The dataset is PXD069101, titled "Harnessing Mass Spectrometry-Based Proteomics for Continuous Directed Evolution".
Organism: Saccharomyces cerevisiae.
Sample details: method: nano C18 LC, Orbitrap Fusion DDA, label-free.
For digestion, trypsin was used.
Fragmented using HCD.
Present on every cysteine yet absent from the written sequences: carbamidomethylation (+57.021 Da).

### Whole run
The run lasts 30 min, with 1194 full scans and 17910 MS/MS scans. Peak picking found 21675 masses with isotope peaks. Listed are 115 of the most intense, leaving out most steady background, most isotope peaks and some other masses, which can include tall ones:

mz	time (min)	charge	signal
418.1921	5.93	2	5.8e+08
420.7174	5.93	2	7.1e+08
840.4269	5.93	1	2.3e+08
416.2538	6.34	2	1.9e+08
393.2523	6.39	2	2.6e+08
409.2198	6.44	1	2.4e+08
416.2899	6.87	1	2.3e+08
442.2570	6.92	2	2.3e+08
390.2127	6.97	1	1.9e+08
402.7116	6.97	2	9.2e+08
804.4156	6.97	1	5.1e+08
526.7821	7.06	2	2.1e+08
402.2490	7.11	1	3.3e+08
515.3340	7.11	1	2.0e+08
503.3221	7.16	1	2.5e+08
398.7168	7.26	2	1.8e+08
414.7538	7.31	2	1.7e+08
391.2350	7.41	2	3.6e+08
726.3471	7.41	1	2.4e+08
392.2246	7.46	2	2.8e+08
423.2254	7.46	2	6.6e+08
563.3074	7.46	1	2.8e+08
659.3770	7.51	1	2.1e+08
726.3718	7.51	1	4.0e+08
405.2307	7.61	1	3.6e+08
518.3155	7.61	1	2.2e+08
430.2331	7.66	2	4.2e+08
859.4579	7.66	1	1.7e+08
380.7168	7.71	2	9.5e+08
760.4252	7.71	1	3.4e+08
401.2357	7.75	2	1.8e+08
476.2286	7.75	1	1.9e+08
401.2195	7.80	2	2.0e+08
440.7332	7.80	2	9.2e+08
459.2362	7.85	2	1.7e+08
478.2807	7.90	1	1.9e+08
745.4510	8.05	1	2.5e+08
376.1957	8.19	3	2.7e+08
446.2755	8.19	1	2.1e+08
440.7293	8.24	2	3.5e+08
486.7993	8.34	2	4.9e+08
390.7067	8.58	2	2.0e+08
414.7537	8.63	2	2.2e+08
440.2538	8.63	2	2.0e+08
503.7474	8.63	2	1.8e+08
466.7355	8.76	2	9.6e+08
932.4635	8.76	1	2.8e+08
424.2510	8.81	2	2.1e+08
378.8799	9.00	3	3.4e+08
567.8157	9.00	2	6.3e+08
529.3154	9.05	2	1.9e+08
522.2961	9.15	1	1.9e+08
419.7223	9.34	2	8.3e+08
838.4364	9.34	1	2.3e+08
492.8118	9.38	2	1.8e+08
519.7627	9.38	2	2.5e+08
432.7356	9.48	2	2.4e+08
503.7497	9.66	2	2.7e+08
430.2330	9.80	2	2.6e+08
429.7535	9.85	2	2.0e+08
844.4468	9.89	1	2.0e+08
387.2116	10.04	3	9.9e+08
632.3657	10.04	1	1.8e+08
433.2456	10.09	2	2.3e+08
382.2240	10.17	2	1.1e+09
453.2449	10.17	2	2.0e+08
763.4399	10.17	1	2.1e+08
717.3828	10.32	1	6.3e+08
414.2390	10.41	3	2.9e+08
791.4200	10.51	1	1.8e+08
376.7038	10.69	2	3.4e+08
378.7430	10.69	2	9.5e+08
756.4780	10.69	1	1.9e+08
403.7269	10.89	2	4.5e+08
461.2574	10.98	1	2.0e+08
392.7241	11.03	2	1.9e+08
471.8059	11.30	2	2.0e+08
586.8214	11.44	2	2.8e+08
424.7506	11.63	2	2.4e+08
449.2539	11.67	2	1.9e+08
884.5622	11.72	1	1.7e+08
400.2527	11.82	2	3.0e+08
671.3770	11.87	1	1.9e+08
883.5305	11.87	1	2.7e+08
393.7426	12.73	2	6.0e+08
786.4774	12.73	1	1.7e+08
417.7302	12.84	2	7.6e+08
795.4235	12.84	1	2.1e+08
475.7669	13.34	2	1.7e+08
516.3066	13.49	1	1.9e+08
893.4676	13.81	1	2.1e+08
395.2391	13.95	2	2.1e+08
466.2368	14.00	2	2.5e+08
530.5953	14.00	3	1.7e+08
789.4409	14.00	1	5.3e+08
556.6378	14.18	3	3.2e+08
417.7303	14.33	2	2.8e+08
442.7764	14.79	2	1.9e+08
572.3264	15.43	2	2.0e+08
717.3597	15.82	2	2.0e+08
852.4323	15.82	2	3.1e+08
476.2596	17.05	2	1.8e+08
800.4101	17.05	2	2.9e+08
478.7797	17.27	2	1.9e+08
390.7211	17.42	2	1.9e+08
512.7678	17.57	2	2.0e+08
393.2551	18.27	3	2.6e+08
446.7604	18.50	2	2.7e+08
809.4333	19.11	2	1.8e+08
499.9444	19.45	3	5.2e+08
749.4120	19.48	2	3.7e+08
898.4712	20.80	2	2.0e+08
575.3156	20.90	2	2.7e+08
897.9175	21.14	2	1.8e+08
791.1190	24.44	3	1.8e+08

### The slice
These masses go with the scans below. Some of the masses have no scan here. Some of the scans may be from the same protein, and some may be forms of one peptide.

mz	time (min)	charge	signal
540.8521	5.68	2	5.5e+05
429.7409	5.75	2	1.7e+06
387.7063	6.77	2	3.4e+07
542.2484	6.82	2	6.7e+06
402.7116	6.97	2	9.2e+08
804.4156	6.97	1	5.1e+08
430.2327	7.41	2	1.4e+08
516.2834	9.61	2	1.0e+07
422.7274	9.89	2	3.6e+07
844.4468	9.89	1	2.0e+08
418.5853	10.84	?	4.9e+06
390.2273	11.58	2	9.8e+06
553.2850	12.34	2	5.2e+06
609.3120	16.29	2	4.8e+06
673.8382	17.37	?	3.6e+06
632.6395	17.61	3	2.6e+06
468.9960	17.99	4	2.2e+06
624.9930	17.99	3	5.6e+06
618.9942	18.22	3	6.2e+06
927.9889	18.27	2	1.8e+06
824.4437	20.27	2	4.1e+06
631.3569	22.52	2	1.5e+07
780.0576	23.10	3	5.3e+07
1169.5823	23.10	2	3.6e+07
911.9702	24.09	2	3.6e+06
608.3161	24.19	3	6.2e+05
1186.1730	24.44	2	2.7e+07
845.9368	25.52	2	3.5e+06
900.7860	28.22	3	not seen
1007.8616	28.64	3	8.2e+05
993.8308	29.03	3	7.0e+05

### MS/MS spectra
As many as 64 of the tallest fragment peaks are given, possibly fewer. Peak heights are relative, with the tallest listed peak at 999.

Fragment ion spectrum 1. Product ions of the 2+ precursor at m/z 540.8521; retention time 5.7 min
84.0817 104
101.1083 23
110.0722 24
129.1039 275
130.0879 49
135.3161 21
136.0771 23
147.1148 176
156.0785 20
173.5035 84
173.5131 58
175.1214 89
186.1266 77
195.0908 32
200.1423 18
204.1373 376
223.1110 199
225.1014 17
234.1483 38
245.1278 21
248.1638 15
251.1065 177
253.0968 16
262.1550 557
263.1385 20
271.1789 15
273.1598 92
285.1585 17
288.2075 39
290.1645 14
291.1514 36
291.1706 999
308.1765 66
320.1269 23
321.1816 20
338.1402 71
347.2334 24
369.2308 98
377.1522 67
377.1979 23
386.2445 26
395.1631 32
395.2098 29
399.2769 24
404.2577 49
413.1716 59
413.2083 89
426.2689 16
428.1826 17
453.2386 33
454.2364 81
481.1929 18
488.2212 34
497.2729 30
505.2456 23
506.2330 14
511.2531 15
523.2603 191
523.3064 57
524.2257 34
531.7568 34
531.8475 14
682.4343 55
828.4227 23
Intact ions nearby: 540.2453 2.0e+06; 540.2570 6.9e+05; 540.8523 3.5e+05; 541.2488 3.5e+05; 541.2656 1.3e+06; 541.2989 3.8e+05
Fragment assignments: 147.1148 -> y_1, 386.2445 -> y_4, 682.4343 -> y_7, 200.1423 -> b_2, 271.1789 -> b_3, 399.2769 -> b_4, 129.1039 -> y_1-H2O, 130.0879 -> y_1-NH3, 101.1083 -> a_1, 531.8475 -> parent-H2O++, 84.0817 -> imm(K-NH3)
Best match: KAAKPAKPAAK
Estimated confidence: fairly high, 90%
Could also be: none in contention

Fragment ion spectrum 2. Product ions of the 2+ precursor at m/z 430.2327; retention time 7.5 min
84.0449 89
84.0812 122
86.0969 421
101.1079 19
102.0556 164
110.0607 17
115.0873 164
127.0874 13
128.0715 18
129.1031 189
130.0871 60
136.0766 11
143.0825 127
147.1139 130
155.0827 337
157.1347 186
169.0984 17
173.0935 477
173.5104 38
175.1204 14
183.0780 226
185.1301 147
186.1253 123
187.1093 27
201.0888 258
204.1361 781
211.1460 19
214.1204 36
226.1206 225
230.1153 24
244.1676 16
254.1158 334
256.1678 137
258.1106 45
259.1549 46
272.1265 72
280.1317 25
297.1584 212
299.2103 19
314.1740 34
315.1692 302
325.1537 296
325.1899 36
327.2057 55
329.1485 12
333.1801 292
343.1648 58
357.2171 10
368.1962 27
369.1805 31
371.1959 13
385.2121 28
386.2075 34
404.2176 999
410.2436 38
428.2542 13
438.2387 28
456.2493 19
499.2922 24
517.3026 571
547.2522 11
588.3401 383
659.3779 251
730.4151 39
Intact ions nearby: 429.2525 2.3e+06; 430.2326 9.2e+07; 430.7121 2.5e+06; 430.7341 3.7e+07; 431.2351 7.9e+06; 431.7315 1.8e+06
Fragment assignments: 147.1139 -> y_1, 204.1361 -> y_2, 333.1801 -> y_3, 404.2176 -> y_4, 517.3026 -> y_5, 259.1549 -> y_5++, 588.3401 -> y_6, 659.3779 -> y_7, 730.4151 -> y_8, 201.0888 -> b_2, 272.1265 -> b_3, 343.1648 -> b_4, 456.2493 -> b_5, 129.1031 -> y_1-H2O, 130.0871 -> y_1-NH3, 186.1253 -> y_2-H2O, 187.1093 -> y_2-NH3, 315.1692 -> y_3-H2O, 386.2075 -> y_4-H2O, 499.2922 -> y_5-H2O, 183.0780 -> b_2-H2O, 254.1158 -> b_3-H2O, 325.1537 -> b_4-H2O, 438.2387 -> b_5-H2O, 102.0556 -> a_1, 173.0935 -> a_2, 428.2542 -> a_5, 115.0873 -> internal AA-CO, 143.0825 -> internal AA, 157.1347 -> internal AI-CO, 185.1301 -> internal AI, 214.1204 -> internal AAA, 256.1678 -> internal AAI, 258.1106 -> internal AEG, 314.1740 -> internal IAE, 327.2057 -> internal AAAI, 371.1959 -> internal IAEG, 385.2121 -> internal AIAE, 84.0449 -> imm(E-H2O), 84.0812 -> imm(K-NH3), 86.0969 -> imm(L/I), 101.1079 -> imm(K)
Best match: EAAAIAEGK
Estimated confidence: high, 99%
Could also be: none in contention

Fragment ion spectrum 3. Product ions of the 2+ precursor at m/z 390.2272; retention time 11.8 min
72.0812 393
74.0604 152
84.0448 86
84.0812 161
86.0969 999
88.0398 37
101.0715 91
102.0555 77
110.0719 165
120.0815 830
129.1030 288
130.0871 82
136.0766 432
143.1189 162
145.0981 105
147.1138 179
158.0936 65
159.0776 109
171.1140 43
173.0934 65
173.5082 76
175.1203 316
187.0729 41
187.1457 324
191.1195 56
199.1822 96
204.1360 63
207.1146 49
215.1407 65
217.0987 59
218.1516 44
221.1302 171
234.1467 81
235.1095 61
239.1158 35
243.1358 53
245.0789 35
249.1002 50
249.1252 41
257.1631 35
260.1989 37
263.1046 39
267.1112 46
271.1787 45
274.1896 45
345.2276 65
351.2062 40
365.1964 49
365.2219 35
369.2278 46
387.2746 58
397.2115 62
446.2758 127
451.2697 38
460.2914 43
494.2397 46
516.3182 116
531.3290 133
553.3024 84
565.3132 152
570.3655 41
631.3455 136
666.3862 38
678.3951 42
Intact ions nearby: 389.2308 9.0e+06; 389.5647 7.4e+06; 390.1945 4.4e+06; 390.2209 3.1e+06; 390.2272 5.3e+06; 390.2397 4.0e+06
Fragment assignments: 175.1203 -> y_1, 460.2914 -> y_4, 531.3290 -> y_5, 678.3951 -> y_6, 249.1252 -> b_2, 158.0936 -> y_1-NH3, 257.1631 -> y_5-H2O++, 74.0604 -> a_1, 221.1302 -> a_2, 86.0969 -> imm(L/I), 120.0815 -> imm(F)
Best match: TFALATR
Estimated confidence: fairly high, 95%
Could also be: none in contention
Apparently also in the isolation window: VQHEIITGLR, charge 3, m/z 389.23; its peaks: 345.2276 -> y_3, 365.1964 -> b_3, 446.2758 -> y_4, 494.2397 -> b_4

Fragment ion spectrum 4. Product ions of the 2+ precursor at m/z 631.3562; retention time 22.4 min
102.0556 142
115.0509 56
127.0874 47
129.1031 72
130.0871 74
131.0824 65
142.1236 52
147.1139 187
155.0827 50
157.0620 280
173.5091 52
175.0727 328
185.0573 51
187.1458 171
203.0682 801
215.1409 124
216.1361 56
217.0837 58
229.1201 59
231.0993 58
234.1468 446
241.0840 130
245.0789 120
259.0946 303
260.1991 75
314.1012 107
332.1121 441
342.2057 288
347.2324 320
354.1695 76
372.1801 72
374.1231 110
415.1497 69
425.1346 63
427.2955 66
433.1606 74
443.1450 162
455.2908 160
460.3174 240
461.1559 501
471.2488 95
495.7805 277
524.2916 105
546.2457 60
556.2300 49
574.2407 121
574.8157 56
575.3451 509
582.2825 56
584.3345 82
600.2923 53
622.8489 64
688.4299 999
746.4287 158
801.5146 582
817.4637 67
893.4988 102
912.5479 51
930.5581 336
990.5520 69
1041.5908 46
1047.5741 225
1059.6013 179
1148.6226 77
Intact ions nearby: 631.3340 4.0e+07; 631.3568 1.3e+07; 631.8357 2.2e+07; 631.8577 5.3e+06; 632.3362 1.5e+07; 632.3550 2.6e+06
Fragment assignments: 147.1139 -> y_1, 260.1991 -> y_2, 746.4287 -> y_6, 893.4988 -> y_7, 990.5520 -> y_8, 495.7805 -> y_8++, 1047.5741 -> y_9, 524.2916 -> y_9++, 1148.6226 -> y_10, 574.8157 -> y_10++, 215.1409 -> b_2, 129.1031 -> y_1-H2O, 130.0871 -> y_1-NH3, 187.1458 -> a_2, 622.8489 -> parent-NH3++
Best match: ITGPFNMQIIK
Estimated confidence: high, 99%
Could also be: none in contention

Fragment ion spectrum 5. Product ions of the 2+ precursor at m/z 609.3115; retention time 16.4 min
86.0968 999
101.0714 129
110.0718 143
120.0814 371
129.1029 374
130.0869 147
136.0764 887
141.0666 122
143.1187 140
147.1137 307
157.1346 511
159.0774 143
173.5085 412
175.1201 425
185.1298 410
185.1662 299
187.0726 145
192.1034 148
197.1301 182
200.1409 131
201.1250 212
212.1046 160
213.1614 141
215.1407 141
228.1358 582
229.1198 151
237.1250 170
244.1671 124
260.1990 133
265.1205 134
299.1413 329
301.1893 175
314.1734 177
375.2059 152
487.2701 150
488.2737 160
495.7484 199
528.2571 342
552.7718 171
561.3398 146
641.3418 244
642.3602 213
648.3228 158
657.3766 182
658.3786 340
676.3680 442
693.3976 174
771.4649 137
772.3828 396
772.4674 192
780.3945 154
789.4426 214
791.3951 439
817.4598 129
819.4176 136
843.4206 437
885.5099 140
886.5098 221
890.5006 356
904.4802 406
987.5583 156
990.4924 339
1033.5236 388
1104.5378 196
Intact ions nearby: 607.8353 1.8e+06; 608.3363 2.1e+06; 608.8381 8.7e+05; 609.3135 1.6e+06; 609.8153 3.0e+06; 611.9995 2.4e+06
Fragment assignments: 175.1201 -> y_1, 528.2571 -> y_4, 641.3418 -> y_5, 772.3828 -> y_6, 843.4206 -> y_7, 990.4924 -> y_8, 495.7484 -> y_8++, 1104.5378 -> y_9, 552.7718 -> y_9++, 228.1358 -> b_2, 375.2059 -> b_3, 200.1409 -> a_2, 86.0968 -> imm(L/I), 110.0718 -> imm(H), 120.0814 -> imm(F)
Best match: INFAMIHTDR
Estimated confidence: high, 99%
Could also be: none in contention

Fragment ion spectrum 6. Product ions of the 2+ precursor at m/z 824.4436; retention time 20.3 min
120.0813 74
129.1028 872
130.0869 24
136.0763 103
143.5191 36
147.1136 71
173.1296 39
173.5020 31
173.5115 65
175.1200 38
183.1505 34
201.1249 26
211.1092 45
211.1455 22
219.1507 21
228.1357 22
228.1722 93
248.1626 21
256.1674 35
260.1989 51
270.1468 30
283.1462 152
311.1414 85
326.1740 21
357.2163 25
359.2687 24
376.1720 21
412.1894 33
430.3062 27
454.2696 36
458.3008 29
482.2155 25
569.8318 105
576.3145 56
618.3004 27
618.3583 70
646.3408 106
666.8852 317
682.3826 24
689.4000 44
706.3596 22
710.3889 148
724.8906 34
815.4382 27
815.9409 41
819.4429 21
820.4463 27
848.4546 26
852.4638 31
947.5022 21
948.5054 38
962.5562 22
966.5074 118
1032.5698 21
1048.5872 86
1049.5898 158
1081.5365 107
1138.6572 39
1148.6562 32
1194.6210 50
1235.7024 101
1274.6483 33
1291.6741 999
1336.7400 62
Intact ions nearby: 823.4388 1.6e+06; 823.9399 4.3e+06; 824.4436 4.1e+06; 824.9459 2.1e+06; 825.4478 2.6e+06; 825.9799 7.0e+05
Fragment assignments: 175.1200 -> y_1, 576.3145 -> y_5, 689.4000 -> y_6, 852.4638 -> y_7, 966.5074 -> y_8, 1081.5365 -> y_9, 1194.6210 -> y_10, 1291.6741 -> y_11, 646.3408 -> y_11++, 710.3889 -> y_12++, 357.2163 -> b_3, 454.2696 -> b_4, 682.3826 -> b_6, 948.5054 -> y_8-H2O, 1274.6483 -> y_11-NH3, 211.1092 -> b_2-H2O, 201.1249 -> a_2, 815.4382 -> parent-H2O++, 326.1740 -> internal PID, 136.0763 -> imm(Y), 815.9409 -> parent-H2O++ isotope
Best match: [Acetyl]-SVKPIDNYITNSVR
Estimated confidence: high, 99%
Could also be: none in contention
Apparently also in the isolation window: YFTSVSQQQFAVIK, charge 2, m/z 823.44; its peaks: 147.1136 -> y_1, 260.1989 -> y_2, 311.1414 -> b_2, 359.2687 -> y_3, 412.1894 -> b_3, 430.3062 -> y_4, 1048.5872 -> y_9

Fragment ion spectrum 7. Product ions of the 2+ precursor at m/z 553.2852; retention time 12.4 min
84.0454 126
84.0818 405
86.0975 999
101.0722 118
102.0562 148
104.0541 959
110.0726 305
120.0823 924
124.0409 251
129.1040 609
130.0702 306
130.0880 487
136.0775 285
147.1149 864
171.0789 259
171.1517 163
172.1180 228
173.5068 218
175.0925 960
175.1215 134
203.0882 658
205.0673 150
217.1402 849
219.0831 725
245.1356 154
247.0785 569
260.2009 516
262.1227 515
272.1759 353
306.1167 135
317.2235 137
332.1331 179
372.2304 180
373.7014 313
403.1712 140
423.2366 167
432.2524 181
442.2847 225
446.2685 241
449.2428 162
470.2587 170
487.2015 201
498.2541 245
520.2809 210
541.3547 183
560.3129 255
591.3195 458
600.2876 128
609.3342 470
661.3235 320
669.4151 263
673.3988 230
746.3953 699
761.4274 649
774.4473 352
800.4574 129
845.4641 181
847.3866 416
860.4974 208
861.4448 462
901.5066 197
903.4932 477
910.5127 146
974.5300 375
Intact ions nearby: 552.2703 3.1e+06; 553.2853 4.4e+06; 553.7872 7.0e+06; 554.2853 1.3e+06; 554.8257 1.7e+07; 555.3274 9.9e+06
Fragment assignments: 147.1149 -> y_1, 317.2235 -> y_3, 432.2524 -> y_4, 560.3129 -> y_5, 673.3988 -> y_6, 774.4473 -> y_7, 903.4932 -> y_8, 974.5300 -> y_9, 203.0882 -> b_2, 332.1331 -> b_3, 129.1040 -> y_1-H2O, 130.0880 -> y_1-NH3, 175.0925 -> a_2, 84.0454 -> imm(E-H2O), 84.0818 -> imm(K-NH3), 86.0975 -> imm(L/I), 101.0722 -> imm(Q), 102.0562 -> imm(E), 104.0541 -> imm(M)
Best match: MAETIQDAVK
Estimated confidence: high, 99%
Could also be: none in contention

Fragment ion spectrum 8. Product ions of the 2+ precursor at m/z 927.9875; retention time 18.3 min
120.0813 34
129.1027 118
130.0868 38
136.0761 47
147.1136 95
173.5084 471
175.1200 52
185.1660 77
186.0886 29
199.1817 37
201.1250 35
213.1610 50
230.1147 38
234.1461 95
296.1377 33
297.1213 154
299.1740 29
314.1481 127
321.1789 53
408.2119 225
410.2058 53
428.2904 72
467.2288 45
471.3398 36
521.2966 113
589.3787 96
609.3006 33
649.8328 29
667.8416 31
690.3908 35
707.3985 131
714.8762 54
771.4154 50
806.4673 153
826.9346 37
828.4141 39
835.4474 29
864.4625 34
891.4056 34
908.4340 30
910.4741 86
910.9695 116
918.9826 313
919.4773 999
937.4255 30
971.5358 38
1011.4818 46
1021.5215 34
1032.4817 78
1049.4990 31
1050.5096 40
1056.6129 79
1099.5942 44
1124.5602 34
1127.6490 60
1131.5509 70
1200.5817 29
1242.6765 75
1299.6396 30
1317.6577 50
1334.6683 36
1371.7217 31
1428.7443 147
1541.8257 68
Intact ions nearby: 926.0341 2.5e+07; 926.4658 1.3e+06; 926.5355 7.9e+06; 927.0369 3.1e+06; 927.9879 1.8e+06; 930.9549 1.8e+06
Fragment assignments: 147.1136 -> y_1, 234.1461 -> y_2, 321.1789 -> y_3, 408.2119 -> y_4, 521.2966 -> y_5, 707.3985 -> y_7, 806.4673 -> y_8, 1056.6129 -> y_10, 1127.6490 -> y_11, 1242.6765 -> y_12, 1371.7217 -> y_13, 1428.7443 -> y_14, 714.8762 -> y_14++, 1541.8257 -> y_15, 771.4154 -> y_15++, 835.4474 -> y_16++, 186.0886 -> b_2, 314.1481 -> b_3, 1049.4990 -> b_10, 1334.6683 -> b_13, 667.8416 -> b_13++, 129.1027 -> y_1-H2O, 130.0868 -> y_1-NH3, 826.9346 -> y_16-NH3++, 296.1377 -> b_3-H2O, 297.1213 -> b_3-NH3, 410.2058 -> b_4-NH3, 467.2288 -> b_5-NH3, 1032.4817 -> b_10-NH3, 1131.5509 -> b_11-NH3, 609.3006 -> b_12-H2O++, 1317.6577 -> b_13-NH3, 918.9826 -> parent-H2O++, 919.4773 -> parent-NH3++, 185.1660 -> internal IV-CO, 201.1250 -> internal IS, 213.1610 -> internal IV, 299.1740 -> internal GQL, 1050.5096 -> b_10 isotope
Best match: QGQLGEDAHIVSVISSSK
Estimated confidence: high, 99%
Could also be: none in contention

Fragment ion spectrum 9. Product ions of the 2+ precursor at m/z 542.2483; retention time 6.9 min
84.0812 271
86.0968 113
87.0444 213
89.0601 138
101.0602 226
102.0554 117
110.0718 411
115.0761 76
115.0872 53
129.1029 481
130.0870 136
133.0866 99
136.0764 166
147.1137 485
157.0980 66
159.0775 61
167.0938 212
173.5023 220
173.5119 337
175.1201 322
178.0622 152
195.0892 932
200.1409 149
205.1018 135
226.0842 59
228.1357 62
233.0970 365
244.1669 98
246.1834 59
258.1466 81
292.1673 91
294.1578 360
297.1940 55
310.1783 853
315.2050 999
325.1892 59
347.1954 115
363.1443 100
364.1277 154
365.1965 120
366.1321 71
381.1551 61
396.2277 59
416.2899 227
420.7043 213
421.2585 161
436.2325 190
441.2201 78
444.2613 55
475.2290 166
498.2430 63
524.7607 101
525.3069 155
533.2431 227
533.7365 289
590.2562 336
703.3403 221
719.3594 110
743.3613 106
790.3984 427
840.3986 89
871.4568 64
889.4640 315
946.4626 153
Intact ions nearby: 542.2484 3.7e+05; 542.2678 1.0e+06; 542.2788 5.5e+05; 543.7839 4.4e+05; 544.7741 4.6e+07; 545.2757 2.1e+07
Fragment assignments: 175.1201 -> y_1, 475.2290 -> y_4, 590.2562 -> y_5, 703.3403 -> y_6, 840.3986 -> y_7, 420.7043 -> y_7++, 381.1551 -> b_3, 226.0842 -> b_2-H2O, 363.1443 -> b_3-H2O, 364.1277 -> b_3-NH3, 533.2431 -> parent-H2O++, 533.7365 -> parent-NH3++, 86.0968 -> imm(L/I), 110.0718 -> imm(H)
Best match: QDHIDNADR
Estimated confidence: high, 99%
Could also be: none in contention

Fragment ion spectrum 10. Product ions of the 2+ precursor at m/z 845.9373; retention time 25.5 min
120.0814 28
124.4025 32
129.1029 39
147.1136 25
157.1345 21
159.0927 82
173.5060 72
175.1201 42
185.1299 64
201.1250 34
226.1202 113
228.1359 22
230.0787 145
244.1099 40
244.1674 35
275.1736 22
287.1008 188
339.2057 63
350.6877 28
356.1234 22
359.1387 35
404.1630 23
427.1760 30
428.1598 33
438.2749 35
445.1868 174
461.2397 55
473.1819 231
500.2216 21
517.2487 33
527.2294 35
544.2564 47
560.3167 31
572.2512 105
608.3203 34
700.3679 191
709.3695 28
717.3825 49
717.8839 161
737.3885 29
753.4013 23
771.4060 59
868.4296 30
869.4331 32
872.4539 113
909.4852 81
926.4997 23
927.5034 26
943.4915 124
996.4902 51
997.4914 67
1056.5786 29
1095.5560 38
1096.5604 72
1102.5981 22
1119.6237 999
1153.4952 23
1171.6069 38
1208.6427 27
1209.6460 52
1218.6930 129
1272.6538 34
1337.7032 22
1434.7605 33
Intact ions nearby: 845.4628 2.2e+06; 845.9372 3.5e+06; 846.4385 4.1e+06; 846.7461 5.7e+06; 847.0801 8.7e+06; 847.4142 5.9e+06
Fragment assignments: 175.1201 -> y_1, 608.3203 -> y_5, 909.4852 -> y_8, 1119.6237 -> y_10, 560.3167 -> y_10++, 1218.6930 -> y_11, 230.0787 -> b_2, 287.1008 -> b_3, 473.1819 -> b_4, 572.2512 -> b_5, 1102.5981 -> y_10-NH3, 445.1868 -> a_4, 544.2564 -> a_5, 157.1345 -> internal IA-CO, 185.1299 -> internal IA, 201.1250 -> internal IS, 244.1099 -> internal GW, 359.1387 -> internal DGW, 120.0814 -> imm(F), 159.0927 -> imm(W)
Best match: NDGWVPISTIATFNR
Estimated confidence: high, 98%
Could also be: none in contention

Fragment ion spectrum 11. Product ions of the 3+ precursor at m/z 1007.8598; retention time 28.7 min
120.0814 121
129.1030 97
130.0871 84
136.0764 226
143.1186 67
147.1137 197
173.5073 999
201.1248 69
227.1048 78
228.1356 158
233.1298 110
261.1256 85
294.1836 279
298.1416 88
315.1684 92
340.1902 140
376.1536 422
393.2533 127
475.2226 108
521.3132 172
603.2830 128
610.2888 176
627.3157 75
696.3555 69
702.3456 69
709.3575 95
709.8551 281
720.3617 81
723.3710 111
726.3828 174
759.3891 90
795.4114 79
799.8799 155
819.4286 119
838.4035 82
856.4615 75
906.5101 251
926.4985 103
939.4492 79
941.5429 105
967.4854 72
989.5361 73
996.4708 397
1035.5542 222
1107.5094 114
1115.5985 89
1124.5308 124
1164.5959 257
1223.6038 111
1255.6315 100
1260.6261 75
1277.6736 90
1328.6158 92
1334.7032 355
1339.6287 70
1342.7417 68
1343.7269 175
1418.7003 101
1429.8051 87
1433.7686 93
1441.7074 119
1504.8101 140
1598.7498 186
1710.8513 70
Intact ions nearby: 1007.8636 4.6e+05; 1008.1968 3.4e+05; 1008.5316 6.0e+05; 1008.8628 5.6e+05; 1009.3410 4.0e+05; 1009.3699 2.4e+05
Fragment assignments: 147.1137 -> y_1, 294.1836 -> y_2, 393.2533 -> y_3, 521.3132 -> y_4, 906.5101 -> y_8, 1035.5542 -> y_9, 1164.5959 -> y_10, 1277.6736 -> y_11, 1334.7032 -> y_12, 1433.7686 -> y_13, 1504.8101 -> y_14, 228.1356 -> b_2, 315.1684 -> b_3, 627.3157 -> b_7, 726.3828 -> b_8, 926.4985 -> b_10, 1255.6315 -> b_13, 1418.7003 -> b_14, 129.1030 -> y_1-H2O, 130.0871 -> y_1-NH3, 298.1416 -> b_3-NH3, 610.2888 -> b_7-NH3, 709.3575 -> b_8-NH3, 795.4114 -> b_9-H2O, 201.1248 -> internal SL, 120.0814 -> imm(F), 136.0764 -> imm(Y)
Best match: LNSPGSAVSLSQNYVAVGLEEGNTIQVFK
Estimated confidence: high, 99%
Could also be: none in contention

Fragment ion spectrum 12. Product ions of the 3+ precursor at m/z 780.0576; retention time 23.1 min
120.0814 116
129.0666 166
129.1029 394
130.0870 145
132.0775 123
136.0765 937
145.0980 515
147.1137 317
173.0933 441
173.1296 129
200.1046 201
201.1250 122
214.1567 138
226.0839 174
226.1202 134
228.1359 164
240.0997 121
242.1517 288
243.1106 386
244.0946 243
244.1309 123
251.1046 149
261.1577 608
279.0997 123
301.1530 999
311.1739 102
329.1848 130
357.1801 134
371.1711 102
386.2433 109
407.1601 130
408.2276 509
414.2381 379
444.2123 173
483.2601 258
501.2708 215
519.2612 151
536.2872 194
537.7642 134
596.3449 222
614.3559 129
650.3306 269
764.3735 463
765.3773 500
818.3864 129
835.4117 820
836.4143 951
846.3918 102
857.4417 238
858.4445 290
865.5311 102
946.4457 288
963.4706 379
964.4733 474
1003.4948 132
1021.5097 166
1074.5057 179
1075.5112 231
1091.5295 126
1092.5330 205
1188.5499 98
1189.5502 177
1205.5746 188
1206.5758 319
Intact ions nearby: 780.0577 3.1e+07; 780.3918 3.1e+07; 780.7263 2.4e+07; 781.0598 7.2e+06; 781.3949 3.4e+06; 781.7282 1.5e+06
Fragment assignments: 147.1137 -> y_1, 261.1577 -> y_2, 408.2276 -> y_3, 536.2872 -> y_4, 650.3306 -> y_5, 764.3735 -> y_6, 835.4117 -> y_7, 963.4706 -> y_8, 1091.5295 -> y_9, 1205.5746 -> y_10, 173.0933 -> b_2, 301.1530 -> b_3, 414.2381 -> b_4, 501.2708 -> b_5, 614.3559 -> b_6, 857.4417 -> b_8, 129.1029 -> y_1-H2O, 130.0870 -> y_1-NH3, 244.1309 -> y_2-NH3, 519.2612 -> y_4-NH3, 818.3864 -> y_7-NH3, 946.4457 -> y_8-NH3, 1074.5057 -> y_9-NH3, 1188.5499 -> y_10-NH3, 483.2601 -> b_5-H2O, 596.3449 -> b_6-H2O, 145.0980 -> a_2, 386.2433 -> a_4, 173.1296 -> internal LS-CO, 200.1046 -> internal AQ, 201.1250 -> internal LS, 214.1567 -> internal QL-CO, 228.1359 -> internal LN, 242.1517 -> internal QL, 243.1106 -> internal NQ, 244.0946 -> internal QD, 251.1046 -> internal DY-CO, 279.0997 -> internal DY, 311.1739 -> internal QLS-H2O, 329.1848 -> internal QLS, 357.1801 -> internal LQD, 371.1711 -> internal NQQ, 407.1601 -> internal QDY, 444.2123 -> internal SLQD, 120.0814 -> imm(F), 136.0765 -> imm(Y), 1075.5112 -> y_9-NH3 isotope
Best match: TAQLSLQDYLNQQANNQFNK
Estimated confidence: high, 99%
Could also be: none in contention

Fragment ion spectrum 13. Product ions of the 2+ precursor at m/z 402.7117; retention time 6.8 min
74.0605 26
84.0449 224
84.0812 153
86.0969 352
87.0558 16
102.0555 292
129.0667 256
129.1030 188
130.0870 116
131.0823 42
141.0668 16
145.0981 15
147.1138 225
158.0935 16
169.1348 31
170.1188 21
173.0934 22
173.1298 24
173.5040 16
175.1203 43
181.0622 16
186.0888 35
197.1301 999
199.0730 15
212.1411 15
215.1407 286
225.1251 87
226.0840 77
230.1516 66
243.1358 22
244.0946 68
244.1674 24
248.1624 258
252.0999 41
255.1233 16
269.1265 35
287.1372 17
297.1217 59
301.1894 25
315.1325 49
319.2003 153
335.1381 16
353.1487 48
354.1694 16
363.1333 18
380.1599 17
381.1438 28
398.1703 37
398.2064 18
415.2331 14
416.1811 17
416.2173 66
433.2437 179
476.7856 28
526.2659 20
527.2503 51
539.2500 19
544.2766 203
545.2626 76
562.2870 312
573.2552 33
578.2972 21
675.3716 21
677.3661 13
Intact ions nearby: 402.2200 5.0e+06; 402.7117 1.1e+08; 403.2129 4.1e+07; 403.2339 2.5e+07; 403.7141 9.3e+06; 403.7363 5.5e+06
Fragment assignments: 147.1138 -> y_1, 248.1624 -> y_2, 319.2003 -> y_3, 433.2437 -> y_4, 562.2870 -> y_5, 675.3716 -> y_6, 243.1358 -> b_2, 129.1030 -> y_1-H2O, 130.0870 -> y_1-NH3, 230.1516 -> y_2-H2O, 301.1894 -> y_3-H2O, 415.2331 -> y_4-H2O, 416.2173 -> y_4-NH3, 544.2766 -> y_5-H2O, 545.2626 -> y_5-NH3, 225.1251 -> b_2-H2O, 354.1694 -> b_3-H2O, 539.2500 -> b_5-H2O, 102.0555 -> a_1, 215.1407 -> a_2, 145.0981 -> internal AT-CO, 158.0935 -> internal NA-CO, 173.0934 -> internal AT, 186.0888 -> internal NA, 226.0840 -> internal EN-H2O, 244.0946 -> internal EN, 269.1265 -> internal NAT-H2O, 287.1372 -> internal NAT, 297.1217 -> internal ENA-H2O, 315.1325 -> internal ENA, 416.1811 -> internal ENAT, 74.0605 -> imm(T), 84.0449 -> imm(E-H2O), 84.0812 -> imm(K-NH3), 86.0969 -> imm(L/I), 87.0558 -> imm(N)
Best match: EIENATK
Estimated confidence: high, 99%
Could also be: none in contention

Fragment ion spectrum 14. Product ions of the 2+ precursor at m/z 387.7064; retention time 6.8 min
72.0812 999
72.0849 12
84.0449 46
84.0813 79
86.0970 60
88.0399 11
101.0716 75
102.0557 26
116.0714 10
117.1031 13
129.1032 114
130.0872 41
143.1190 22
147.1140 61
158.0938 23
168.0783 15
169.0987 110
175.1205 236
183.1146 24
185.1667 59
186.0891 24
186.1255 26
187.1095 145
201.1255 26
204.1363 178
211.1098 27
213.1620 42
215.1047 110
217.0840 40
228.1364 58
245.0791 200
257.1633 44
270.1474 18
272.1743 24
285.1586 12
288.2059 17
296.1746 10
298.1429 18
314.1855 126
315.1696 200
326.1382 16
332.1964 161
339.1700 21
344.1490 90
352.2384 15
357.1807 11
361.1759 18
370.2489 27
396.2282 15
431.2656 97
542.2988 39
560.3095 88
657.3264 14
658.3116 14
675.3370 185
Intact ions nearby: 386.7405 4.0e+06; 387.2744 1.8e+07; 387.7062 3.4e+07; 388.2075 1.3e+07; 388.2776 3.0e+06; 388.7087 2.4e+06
Fragment assignments: 147.1140 -> y_1, 204.1363 -> y_2, 332.1964 -> y_3, 431.2656 -> y_4, 560.3095 -> y_5, 675.3370 -> y_6, 215.1047 -> b_2, 344.1490 -> b_3, 129.1032 -> y_1-H2O, 130.0872 -> y_1-NH3, 186.1255 -> y_2-H2O, 314.1855 -> y_3-H2O, 315.1696 -> y_3-NH3, 542.2988 -> y_5-H2O, 657.3264 -> y_6-H2O, 658.3116 -> y_6-NH3, 326.1382 -> b_3-H2O, 187.1095 -> a_2, 158.0938 -> internal QG-CO, 186.0891 -> internal QG, 217.0840 -> internal DE-CO, 228.1364 -> internal VQ, 245.0791 -> internal DE, 285.1586 -> internal VQG, 339.1700 -> internal EVQ-H2O, 357.1807 -> internal EVQ, 72.0812 -> imm(V), 84.0449 -> imm(E-H2O), 84.0813 -> imm(K-NH3), 88.0399 -> imm(D), 101.0716 -> imm(Q), 102.0557 -> imm(E)
Best match: VDEVQGK
Estimated confidence: high, 99%
Could also be: none in contention

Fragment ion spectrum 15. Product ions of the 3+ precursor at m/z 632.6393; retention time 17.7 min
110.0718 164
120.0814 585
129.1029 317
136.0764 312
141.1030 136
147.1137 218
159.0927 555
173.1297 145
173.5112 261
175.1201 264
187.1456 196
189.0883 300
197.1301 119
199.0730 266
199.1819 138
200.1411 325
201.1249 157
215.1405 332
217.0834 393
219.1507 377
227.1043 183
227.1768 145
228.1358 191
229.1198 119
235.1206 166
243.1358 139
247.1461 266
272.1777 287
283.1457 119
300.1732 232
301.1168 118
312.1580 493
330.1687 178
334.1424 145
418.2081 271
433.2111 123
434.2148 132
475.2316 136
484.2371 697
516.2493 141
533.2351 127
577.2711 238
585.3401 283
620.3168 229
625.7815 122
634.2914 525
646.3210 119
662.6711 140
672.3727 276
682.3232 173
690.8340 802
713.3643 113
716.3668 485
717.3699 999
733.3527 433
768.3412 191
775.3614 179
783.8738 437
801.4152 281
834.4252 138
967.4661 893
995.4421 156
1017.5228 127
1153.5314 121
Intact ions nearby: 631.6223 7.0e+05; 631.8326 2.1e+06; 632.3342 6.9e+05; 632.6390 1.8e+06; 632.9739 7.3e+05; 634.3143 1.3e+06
Fragment assignments: 175.1201 -> y_1, 418.2081 -> y_3, 533.2351 -> y_4, 646.3210 -> y_5, 733.3527 -> y_6, 967.4661 -> y_8, 484.2371 -> y_8++, 1153.5314 -> y_10, 577.2711 -> y_10++, 634.2914 -> y_11++, 690.8340 -> y_12++, 783.8738 -> y_13++, 217.0834 -> b_2, 330.1687 -> b_3, 516.2493 -> b_4, 475.2316 -> y_8-H2O++, 625.7815 -> y_11-NH3++, 682.3232 -> y_12-NH3++, 775.3614 -> y_13-NH3++, 199.0730 -> b_2-H2O, 312.1580 -> b_3-H2O, 189.0883 -> a_2, 173.1297 -> internal SI-CO, 187.1456 -> internal TL-CO, 197.1301 -> internal TL-H2O, 200.1411 -> internal LN-CO, 201.1249 -> internal SI, 215.1405 -> internal TL, 227.1043 -> internal EP, 228.1358 -> internal LN, 229.1198 -> internal ID, 235.1206 -> internal PH, 272.1777 -> internal LW-CO, 300.1732 -> internal LW, 301.1168 -> internal NGE, 110.0718 -> imm(H), 159.0927 -> imm(W)
Best match: DTLWLNGEPHSIDNER
Estimated confidence: high, 99%
Could also be: none in contention

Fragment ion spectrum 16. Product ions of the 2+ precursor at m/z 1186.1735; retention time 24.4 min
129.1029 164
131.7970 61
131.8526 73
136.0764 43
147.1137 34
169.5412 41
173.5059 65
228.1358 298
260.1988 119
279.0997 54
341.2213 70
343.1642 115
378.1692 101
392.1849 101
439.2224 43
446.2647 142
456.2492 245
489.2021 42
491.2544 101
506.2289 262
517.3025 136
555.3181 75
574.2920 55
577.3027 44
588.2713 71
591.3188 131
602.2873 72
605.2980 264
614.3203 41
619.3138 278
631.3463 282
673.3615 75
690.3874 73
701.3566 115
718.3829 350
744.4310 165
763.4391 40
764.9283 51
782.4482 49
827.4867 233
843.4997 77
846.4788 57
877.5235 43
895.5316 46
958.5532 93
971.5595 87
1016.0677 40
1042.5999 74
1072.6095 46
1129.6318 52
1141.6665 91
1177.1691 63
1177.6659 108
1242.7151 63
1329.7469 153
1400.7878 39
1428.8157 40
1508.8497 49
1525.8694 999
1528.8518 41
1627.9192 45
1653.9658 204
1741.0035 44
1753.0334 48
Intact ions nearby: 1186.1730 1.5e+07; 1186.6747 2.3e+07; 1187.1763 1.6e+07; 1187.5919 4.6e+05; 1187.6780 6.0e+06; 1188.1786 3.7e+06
Fragment assignments: none made
Best match: no reliable match

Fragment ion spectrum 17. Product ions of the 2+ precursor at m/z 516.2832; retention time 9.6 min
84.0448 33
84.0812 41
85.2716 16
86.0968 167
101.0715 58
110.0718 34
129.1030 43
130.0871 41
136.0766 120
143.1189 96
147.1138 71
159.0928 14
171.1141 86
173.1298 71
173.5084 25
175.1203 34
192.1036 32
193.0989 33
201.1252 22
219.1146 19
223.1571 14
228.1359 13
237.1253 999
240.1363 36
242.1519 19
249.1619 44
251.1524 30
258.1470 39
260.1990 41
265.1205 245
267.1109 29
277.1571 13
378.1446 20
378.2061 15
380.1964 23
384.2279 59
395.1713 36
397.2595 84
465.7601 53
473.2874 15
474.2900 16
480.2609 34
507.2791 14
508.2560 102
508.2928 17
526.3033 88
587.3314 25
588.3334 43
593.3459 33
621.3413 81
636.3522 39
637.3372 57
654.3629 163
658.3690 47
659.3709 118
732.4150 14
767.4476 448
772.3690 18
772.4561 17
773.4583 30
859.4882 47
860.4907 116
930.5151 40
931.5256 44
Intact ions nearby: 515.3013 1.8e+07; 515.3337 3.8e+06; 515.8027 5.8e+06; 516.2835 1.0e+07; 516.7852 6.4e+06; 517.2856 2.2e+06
Fragment assignments: 147.1138 -> y_1, 260.1990 -> y_2, 397.2595 -> y_3, 526.3033 -> y_4, 654.3629 -> y_5, 767.4476 -> y_6, 384.2279 -> y_6++, 930.5151 -> y_7, 465.7601 -> y_7++, 265.1205 -> b_2, 378.2061 -> b_3, 772.3690 -> b_6, 129.1030 -> y_1-H2O, 130.0871 -> y_1-NH3, 508.2928 -> y_4-H2O, 636.3522 -> y_5-H2O, 637.3372 -> y_5-NH3, 237.1253 -> a_2, 507.2791 -> parent-H2O++, 223.1571 -> internal HI-CO, 242.1519 -> internal LQ, 249.1619 -> internal YL-CO, 251.1524 -> internal HI, 267.1109 -> internal EH, 277.1571 -> internal YL, 380.1964 -> internal EHI, 395.1713 -> internal QEH, 508.2560 -> internal LQEH, 84.0448 -> imm(E-H2O), 84.0812 -> imm(K-NH3), 86.0968 -> imm(L/I), 101.0715 -> imm(Q), 110.0718 -> imm(H), 136.0766 -> imm(Y), 931.5256 -> y_7 isotope
Best match: TYLQEHIK
Estimated confidence: high, 99%
Could also be: none in contention

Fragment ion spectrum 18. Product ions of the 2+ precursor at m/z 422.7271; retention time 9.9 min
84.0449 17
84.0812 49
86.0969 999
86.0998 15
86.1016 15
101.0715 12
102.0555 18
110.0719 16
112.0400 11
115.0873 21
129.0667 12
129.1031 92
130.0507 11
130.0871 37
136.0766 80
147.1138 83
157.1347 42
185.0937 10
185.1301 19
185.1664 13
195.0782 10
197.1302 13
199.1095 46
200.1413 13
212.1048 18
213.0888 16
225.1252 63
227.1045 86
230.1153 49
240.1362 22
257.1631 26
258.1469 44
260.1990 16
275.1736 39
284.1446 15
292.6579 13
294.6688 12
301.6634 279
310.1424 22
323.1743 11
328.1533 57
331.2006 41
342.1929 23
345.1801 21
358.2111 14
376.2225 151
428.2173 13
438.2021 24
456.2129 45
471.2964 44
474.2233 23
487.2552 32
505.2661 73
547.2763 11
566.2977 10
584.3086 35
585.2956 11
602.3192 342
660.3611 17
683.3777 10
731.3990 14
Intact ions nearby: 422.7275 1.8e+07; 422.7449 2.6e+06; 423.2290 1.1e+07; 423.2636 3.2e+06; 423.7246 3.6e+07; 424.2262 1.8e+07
Fragment assignments: 147.1138 -> y_1, 275.1736 -> y_2, 376.2225 -> y_3, 505.2661 -> y_4, 602.3192 -> y_5, 301.6634 -> y_5++, 130.0507 -> b_1, 129.1031 -> y_1-H2O, 130.0871 -> y_1-NH3, 257.1631 -> y_2-H2O, 258.1469 -> y_2-NH3, 358.2111 -> y_3-H2O, 487.2552 -> y_4-H2O, 584.3086 -> y_5-H2O, 585.2956 -> y_5-NH3, 292.6579 -> y_5-H2O++, 225.1252 -> b_2-H2O, 102.0555 -> a_1, 199.1095 -> internal PE-CO, 212.1048 -> internal TQ-H2O, 227.1045 -> internal PE, 230.1153 -> internal TQ, 310.1424 -> internal PET-H2O, 328.1533 -> internal PET, 456.2129 -> internal PETQ, 84.0449 -> imm(E-H2O), 84.0812 -> imm(K-NH3), 86.0969 -> imm(L/I), 101.0715 -> imm(Q)
Best match: [Acetyl]-SIPETQK
Estimated confidence: high, 99%
Could also be: none in contention

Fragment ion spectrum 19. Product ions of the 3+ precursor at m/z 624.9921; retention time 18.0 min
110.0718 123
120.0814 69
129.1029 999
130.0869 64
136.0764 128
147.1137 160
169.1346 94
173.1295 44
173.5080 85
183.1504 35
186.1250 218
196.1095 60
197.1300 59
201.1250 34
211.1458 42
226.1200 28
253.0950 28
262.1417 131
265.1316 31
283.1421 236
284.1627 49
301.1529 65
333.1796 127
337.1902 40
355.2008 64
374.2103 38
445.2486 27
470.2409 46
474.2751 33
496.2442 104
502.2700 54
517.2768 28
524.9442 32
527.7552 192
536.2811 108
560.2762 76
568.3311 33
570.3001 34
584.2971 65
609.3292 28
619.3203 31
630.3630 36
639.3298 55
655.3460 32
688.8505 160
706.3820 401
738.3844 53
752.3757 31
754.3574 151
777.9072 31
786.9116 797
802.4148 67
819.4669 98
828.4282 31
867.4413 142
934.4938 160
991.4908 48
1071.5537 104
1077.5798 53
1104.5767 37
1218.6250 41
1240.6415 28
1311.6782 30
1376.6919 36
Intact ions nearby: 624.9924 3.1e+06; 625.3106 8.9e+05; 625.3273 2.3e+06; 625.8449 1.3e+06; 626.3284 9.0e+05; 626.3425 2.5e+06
Fragment assignments: 147.1137 -> y_1, 262.1417 -> y_2, 333.1796 -> y_3, 496.2442 -> y_4, 609.3292 -> y_5, 706.3820 -> y_6, 819.4669 -> y_7, 934.4938 -> y_8, 1071.5537 -> y_9, 536.2811 -> y_9++, 1218.6250 -> y_10, 1376.6919 -> y_12, 688.8505 -> y_12++, 738.3844 -> y_13++, 786.9116 -> y_14++, 524.9442 -> y_14+++, 301.1529 -> b_3, 655.3460 -> b_7, 802.4148 -> b_8, 470.2409 -> b_9++, 527.7552 -> b_10++, 129.1029 -> y_1-H2O, 130.0869 -> y_1-NH3, 777.9072 -> y_14-H2O++, 283.1421 -> b_3-H2O, 619.3203 -> parent-NH3+++, 169.1346 -> internal PV-CO, 183.1504 -> internal IP-CO, 186.1250 -> internal GK, 197.1300 -> internal PV, 211.1458 -> internal IP, 253.0950 -> internal HD, 284.1627 -> internal PVS, 355.2008 -> internal PVSA, 374.2103 -> internal PLY, 445.2486 -> internal PLYA, 502.2700 -> internal PVSAF, 560.2762 -> internal PLYAD, 639.3298 -> internal PVSAFH, 110.0718 -> imm(H), 120.0814 -> imm(F), 136.0764 -> imm(Y)
Best match: DGKPVSAFHDIPLYADK
Estimated confidence: high, 99%
Could also be: none in contention

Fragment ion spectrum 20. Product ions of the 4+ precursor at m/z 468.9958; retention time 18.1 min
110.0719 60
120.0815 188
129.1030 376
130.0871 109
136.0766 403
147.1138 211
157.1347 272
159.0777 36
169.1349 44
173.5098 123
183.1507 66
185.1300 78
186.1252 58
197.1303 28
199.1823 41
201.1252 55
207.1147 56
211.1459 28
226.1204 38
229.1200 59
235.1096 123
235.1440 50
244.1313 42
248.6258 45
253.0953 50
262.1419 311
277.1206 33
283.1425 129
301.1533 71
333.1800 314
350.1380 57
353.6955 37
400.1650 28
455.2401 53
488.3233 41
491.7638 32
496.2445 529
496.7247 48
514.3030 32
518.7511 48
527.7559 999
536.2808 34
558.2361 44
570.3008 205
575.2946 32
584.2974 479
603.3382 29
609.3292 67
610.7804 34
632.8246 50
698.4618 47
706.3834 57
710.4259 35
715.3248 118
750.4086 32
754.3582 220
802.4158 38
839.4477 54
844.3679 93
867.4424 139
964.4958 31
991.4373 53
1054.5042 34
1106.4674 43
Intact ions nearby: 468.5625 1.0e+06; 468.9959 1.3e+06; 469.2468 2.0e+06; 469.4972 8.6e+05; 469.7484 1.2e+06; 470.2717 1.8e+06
The same neutral mass as scan 19, in a different charge state and at about the same time. Recurring here: scan 19's b_10++, y_1, y_2, y_3, y_4, y_5, y_6 and y_9++.
Fragment assignments: 147.1138 -> y_1, 262.1419 -> y_2, 333.1800 -> y_3, 496.2445 -> y_4, 248.6258 -> y_4++, 609.3292 -> y_5, 706.3834 -> y_6, 353.6955 -> y_6++, 536.2808 -> y_9++, 301.1533 -> b_3, 802.4158 -> b_8, 1054.5042 -> b_10, 527.7559 -> b_10++, 632.8246 -> b_12++, 129.1030 -> y_1-H2O, 130.0871 -> y_1-NH3, 244.1313 -> y_2-H2O, 283.1425 -> b_3-H2O, 518.7511 -> b_10-H2O++, 575.2946 -> b_11-H2O++, 159.0777 -> internal SA, 169.1349 -> internal PV-CO, 183.1507 -> internal IP-CO, 186.1252 -> internal GK, 197.1303 -> internal PV, 201.1252 -> internal DI-CO, 207.1147 -> internal YA-CO, 211.1459 -> internal IP, 229.1200 -> internal DI, 235.1096 -> internal YA, 253.0953 -> internal HD, 350.1380 -> internal YAD, 400.1650 -> internal FHD, 110.0719 -> imm(H), 120.0815 -> imm(F), 136.0766 -> imm(Y)
Best match: DGKPVSAFHDIPLYADK
Estimated confidence: high, 99%
Could also be: none in contention

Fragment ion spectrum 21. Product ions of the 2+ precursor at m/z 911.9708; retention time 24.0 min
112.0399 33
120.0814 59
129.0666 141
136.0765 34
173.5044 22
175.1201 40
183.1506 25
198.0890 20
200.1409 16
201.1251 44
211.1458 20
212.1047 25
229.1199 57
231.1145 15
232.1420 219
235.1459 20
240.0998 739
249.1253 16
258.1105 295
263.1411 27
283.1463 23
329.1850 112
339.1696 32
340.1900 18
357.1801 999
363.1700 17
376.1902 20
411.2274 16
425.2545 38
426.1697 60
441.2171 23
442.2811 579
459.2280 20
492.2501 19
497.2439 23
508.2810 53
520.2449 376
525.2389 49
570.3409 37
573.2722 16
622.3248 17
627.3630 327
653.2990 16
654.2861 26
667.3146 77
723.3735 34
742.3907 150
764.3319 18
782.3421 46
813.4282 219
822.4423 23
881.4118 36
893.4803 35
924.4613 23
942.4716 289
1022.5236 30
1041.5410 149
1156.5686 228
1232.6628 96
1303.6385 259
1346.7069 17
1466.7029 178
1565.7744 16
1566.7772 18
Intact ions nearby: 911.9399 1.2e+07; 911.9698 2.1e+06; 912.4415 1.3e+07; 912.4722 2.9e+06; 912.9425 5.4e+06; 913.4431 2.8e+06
Fragment assignments: 411.2274 -> y_3, 508.2810 -> y_4, 622.3248 -> y_5, 723.3735 -> y_6, 822.4423 -> y_7, 893.4803 -> y_8, 1022.5236 -> y_9, 1232.6628 -> y_11, 1346.7069 -> y_12, 229.1199 -> b_2, 376.1902 -> b_3, 459.2280 -> b_4-H2O, 573.2722 -> b_5-H2O, 201.1251 -> a_2, 120.0814 -> imm(F), 136.0765 -> imm(Y)
Best match: EVFTNPLEAVTNPTYK
Estimated confidence: fairly high, 90%
Could also be: none in contention

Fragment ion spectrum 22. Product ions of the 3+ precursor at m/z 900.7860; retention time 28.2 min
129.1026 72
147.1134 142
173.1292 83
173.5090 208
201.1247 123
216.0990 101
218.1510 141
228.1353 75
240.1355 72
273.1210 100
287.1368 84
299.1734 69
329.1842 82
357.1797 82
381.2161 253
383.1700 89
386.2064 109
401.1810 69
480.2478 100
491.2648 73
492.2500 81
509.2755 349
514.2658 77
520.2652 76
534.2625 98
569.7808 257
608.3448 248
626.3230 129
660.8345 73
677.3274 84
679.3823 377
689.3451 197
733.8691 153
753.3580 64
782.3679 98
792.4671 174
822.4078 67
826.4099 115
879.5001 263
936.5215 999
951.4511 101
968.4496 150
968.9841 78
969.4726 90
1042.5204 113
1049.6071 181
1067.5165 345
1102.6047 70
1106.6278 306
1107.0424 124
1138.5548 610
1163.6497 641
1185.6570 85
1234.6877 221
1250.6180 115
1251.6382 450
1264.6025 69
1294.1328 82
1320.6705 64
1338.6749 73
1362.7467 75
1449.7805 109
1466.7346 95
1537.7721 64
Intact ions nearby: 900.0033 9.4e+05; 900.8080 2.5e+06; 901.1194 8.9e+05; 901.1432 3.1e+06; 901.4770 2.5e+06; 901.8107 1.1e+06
Fragment assignments: 147.1134 -> y_1, 480.2478 -> y_4, 822.4078 -> y_7, 951.4511 -> y_8, 968.9841 -> y_17++, 1042.5204 -> y_18++, 1107.0424 -> y_19++, 1250.6180 -> y_22++, 1294.1328 -> y_23++, 201.1247 -> b_2, 129.1026 -> y_1-H2O, 357.1797 -> b_4-H2O, 173.1292 -> a_2
Best match: ISSSIEFASLTKDELQELNDFGEK
Estimated confidence: fairly high, 90%
Could also be: none in contention

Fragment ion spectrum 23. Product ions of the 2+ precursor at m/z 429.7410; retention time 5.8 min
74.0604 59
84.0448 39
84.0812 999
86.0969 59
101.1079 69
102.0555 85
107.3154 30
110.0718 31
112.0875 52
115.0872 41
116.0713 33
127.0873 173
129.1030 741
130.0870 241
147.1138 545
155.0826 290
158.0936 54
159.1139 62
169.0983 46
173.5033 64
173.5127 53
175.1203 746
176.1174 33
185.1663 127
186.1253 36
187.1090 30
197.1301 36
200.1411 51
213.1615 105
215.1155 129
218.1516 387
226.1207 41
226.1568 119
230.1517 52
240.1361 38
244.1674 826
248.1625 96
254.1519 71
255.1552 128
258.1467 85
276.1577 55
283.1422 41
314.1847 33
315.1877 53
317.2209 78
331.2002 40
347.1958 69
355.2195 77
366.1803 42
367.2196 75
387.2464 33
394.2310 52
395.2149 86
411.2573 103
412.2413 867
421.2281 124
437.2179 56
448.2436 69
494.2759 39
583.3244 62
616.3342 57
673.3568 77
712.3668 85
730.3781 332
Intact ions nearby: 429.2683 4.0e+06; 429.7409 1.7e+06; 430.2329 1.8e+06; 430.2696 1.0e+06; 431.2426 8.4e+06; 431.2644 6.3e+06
Fragment assignments: 147.1138 -> y_1, 276.1577 -> y_2, 347.1958 -> y_3, 448.2436 -> y_4, 616.3342 -> y_6, 673.3568 -> y_7, 730.3781 -> y_8, 186.1253 -> b_2, 583.3244 -> b_7, 712.3668 -> b_8, 129.1030 -> y_1-H2O, 130.0870 -> y_1-NH3, 258.1467 -> y_2-H2O, 169.0983 -> b_2-NH3, 226.1207 -> b_3-NH3, 494.2759 -> b_6-H2O, 101.1079 -> a_1, 421.2281 -> parent-NH3++, 283.1422 -> internal GGPA, 74.0604 -> imm(T), 84.0448 -> imm(E-H2O), 84.0812 -> imm(K-NH3), 102.0555 -> imm(E)
Best match: KGGPATAEK
Estimated confidence: high, 99%
Could also be: none in contention

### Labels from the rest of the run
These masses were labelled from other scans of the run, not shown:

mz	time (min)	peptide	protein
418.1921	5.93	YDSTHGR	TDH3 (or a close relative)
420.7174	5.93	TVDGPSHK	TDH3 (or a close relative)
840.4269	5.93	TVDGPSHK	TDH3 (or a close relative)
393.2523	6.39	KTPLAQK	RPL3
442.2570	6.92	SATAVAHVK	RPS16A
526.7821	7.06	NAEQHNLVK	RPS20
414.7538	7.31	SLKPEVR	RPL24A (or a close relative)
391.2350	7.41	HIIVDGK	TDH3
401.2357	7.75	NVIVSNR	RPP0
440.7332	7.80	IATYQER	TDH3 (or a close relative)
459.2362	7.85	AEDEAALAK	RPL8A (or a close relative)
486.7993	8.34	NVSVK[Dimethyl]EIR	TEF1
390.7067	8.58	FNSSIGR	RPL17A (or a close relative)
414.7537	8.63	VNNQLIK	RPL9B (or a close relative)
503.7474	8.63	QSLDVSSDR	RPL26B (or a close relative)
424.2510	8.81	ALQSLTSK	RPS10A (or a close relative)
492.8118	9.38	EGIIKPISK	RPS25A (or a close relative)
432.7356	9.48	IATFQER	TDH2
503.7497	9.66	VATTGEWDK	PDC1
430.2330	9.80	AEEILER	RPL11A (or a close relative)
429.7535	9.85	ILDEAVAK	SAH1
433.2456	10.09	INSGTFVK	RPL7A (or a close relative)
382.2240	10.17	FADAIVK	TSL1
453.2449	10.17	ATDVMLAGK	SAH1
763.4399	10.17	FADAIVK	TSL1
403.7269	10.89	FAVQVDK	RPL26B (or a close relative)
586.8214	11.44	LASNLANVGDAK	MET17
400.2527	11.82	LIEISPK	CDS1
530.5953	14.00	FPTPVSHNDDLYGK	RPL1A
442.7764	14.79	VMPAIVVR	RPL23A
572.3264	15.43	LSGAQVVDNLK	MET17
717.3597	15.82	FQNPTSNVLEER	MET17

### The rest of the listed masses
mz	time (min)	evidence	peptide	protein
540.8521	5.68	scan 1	KAAKPAKPAAK	EFB1
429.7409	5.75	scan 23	KGGPATAEK	RPT2
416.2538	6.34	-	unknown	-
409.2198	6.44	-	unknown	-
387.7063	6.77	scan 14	VDEVQGK	RPS1A (or a close relative)
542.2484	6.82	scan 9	QDHIDNADR	HOM3
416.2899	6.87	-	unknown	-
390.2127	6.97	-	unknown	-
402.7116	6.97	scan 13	EIENATK	RPS1A (or a close relative)
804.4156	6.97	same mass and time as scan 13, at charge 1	EIENATK	RPS1A (or a close relative)
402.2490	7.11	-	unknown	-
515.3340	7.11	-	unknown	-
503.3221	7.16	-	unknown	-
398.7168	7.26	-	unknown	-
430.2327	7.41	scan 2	EAAAIAEGK	RPL8B
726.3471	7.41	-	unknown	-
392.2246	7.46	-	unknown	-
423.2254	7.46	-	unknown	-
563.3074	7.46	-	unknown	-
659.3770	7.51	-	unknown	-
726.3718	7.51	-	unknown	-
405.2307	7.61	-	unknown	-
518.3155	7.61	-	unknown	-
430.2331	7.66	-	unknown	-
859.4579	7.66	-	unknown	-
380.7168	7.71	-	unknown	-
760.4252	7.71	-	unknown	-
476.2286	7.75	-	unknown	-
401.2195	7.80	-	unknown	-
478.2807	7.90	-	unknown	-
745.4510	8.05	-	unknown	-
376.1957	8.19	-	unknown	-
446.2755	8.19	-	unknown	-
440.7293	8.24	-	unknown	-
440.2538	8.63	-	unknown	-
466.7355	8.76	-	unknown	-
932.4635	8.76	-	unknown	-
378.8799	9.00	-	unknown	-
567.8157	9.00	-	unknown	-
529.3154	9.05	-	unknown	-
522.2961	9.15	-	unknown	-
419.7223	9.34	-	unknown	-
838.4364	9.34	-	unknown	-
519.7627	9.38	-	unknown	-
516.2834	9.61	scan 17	TYLQEHIK	CPA2
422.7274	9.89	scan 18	[Acetyl]-SIPETQK	ADH1 (or a close relative)
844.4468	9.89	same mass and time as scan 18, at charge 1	[Acetyl]-SIPETQK	ADH1 (or a close relative)
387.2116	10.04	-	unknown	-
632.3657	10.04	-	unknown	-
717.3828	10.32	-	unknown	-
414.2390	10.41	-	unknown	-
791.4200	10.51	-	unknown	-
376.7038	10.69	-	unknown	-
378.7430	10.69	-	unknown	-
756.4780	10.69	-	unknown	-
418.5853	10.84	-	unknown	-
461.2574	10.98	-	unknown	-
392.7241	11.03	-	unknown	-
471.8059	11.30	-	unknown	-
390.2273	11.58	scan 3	TFALATR	ILV5
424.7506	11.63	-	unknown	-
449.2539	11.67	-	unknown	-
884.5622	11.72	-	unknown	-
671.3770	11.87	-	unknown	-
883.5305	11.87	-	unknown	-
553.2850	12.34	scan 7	MAETIQDAVK	IMP3
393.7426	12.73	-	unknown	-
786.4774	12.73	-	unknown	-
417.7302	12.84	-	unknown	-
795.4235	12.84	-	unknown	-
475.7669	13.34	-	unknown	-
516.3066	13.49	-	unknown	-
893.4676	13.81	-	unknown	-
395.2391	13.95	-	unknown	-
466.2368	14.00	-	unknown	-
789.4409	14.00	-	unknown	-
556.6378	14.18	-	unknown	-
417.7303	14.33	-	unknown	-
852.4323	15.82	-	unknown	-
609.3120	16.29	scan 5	INFAMIHTDR	PRS1
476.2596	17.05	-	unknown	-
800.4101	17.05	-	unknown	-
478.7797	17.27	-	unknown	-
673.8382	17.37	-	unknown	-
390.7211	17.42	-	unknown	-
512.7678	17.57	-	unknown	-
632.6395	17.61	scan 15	DTLWLNGEPHSIDNER	MVD1
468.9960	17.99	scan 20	DGKPVSAFHDIPLYADK	IPP1
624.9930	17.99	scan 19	DGKPVSAFHDIPLYADK	IPP1
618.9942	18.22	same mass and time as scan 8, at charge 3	QGQLGEDAHIVSVISSSK	ADE8
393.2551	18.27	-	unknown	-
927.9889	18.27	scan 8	QGQLGEDAHIVSVISSSK	ADE8
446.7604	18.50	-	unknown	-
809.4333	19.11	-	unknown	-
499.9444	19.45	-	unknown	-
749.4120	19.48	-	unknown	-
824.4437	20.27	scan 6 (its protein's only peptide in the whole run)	[Acetyl]-SVKPIDNYITNSVR	SRP21 (rests on one peptide)
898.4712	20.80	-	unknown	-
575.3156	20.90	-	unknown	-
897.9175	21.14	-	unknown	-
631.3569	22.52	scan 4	ITGPFNMQIIK	CPA2
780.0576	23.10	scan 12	TAQLSLQDYLNQQANNQFNK	STM1
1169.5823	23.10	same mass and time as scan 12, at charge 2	TAQLSLQDYLNQQANNQFNK	STM1
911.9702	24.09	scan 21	EVFTNPLEAVTNPTYK	ERG27
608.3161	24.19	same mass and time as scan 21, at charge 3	EVFTNPLEAVTNPTYK	ERG27
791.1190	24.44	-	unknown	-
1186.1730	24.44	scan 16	unknown	-
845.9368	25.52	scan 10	NDGWVPISTIATFNR	LHP1
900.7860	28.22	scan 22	ISSSIEFASLTKDELQELNDFGEK	ARA1
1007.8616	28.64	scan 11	LNSPGSAVSLSQNYVAVGLEEGNTIQVFK	AIP1
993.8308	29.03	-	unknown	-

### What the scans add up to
- Scans 4 and 17: 2 peptides of Carbamoyl phosphate synthase arginine-specific large chain (CPA2, P03965). These scans cover residues 841-851 and 1003-1010 of its 1118 residues.
- Scans 13 and 14: 2 peptides of Small ribosomal subunit protein eS1A (RPS1A, P33442). These scans cover residues 88-94 and 196-202 of its 255 residues. Each could also come from a close relative.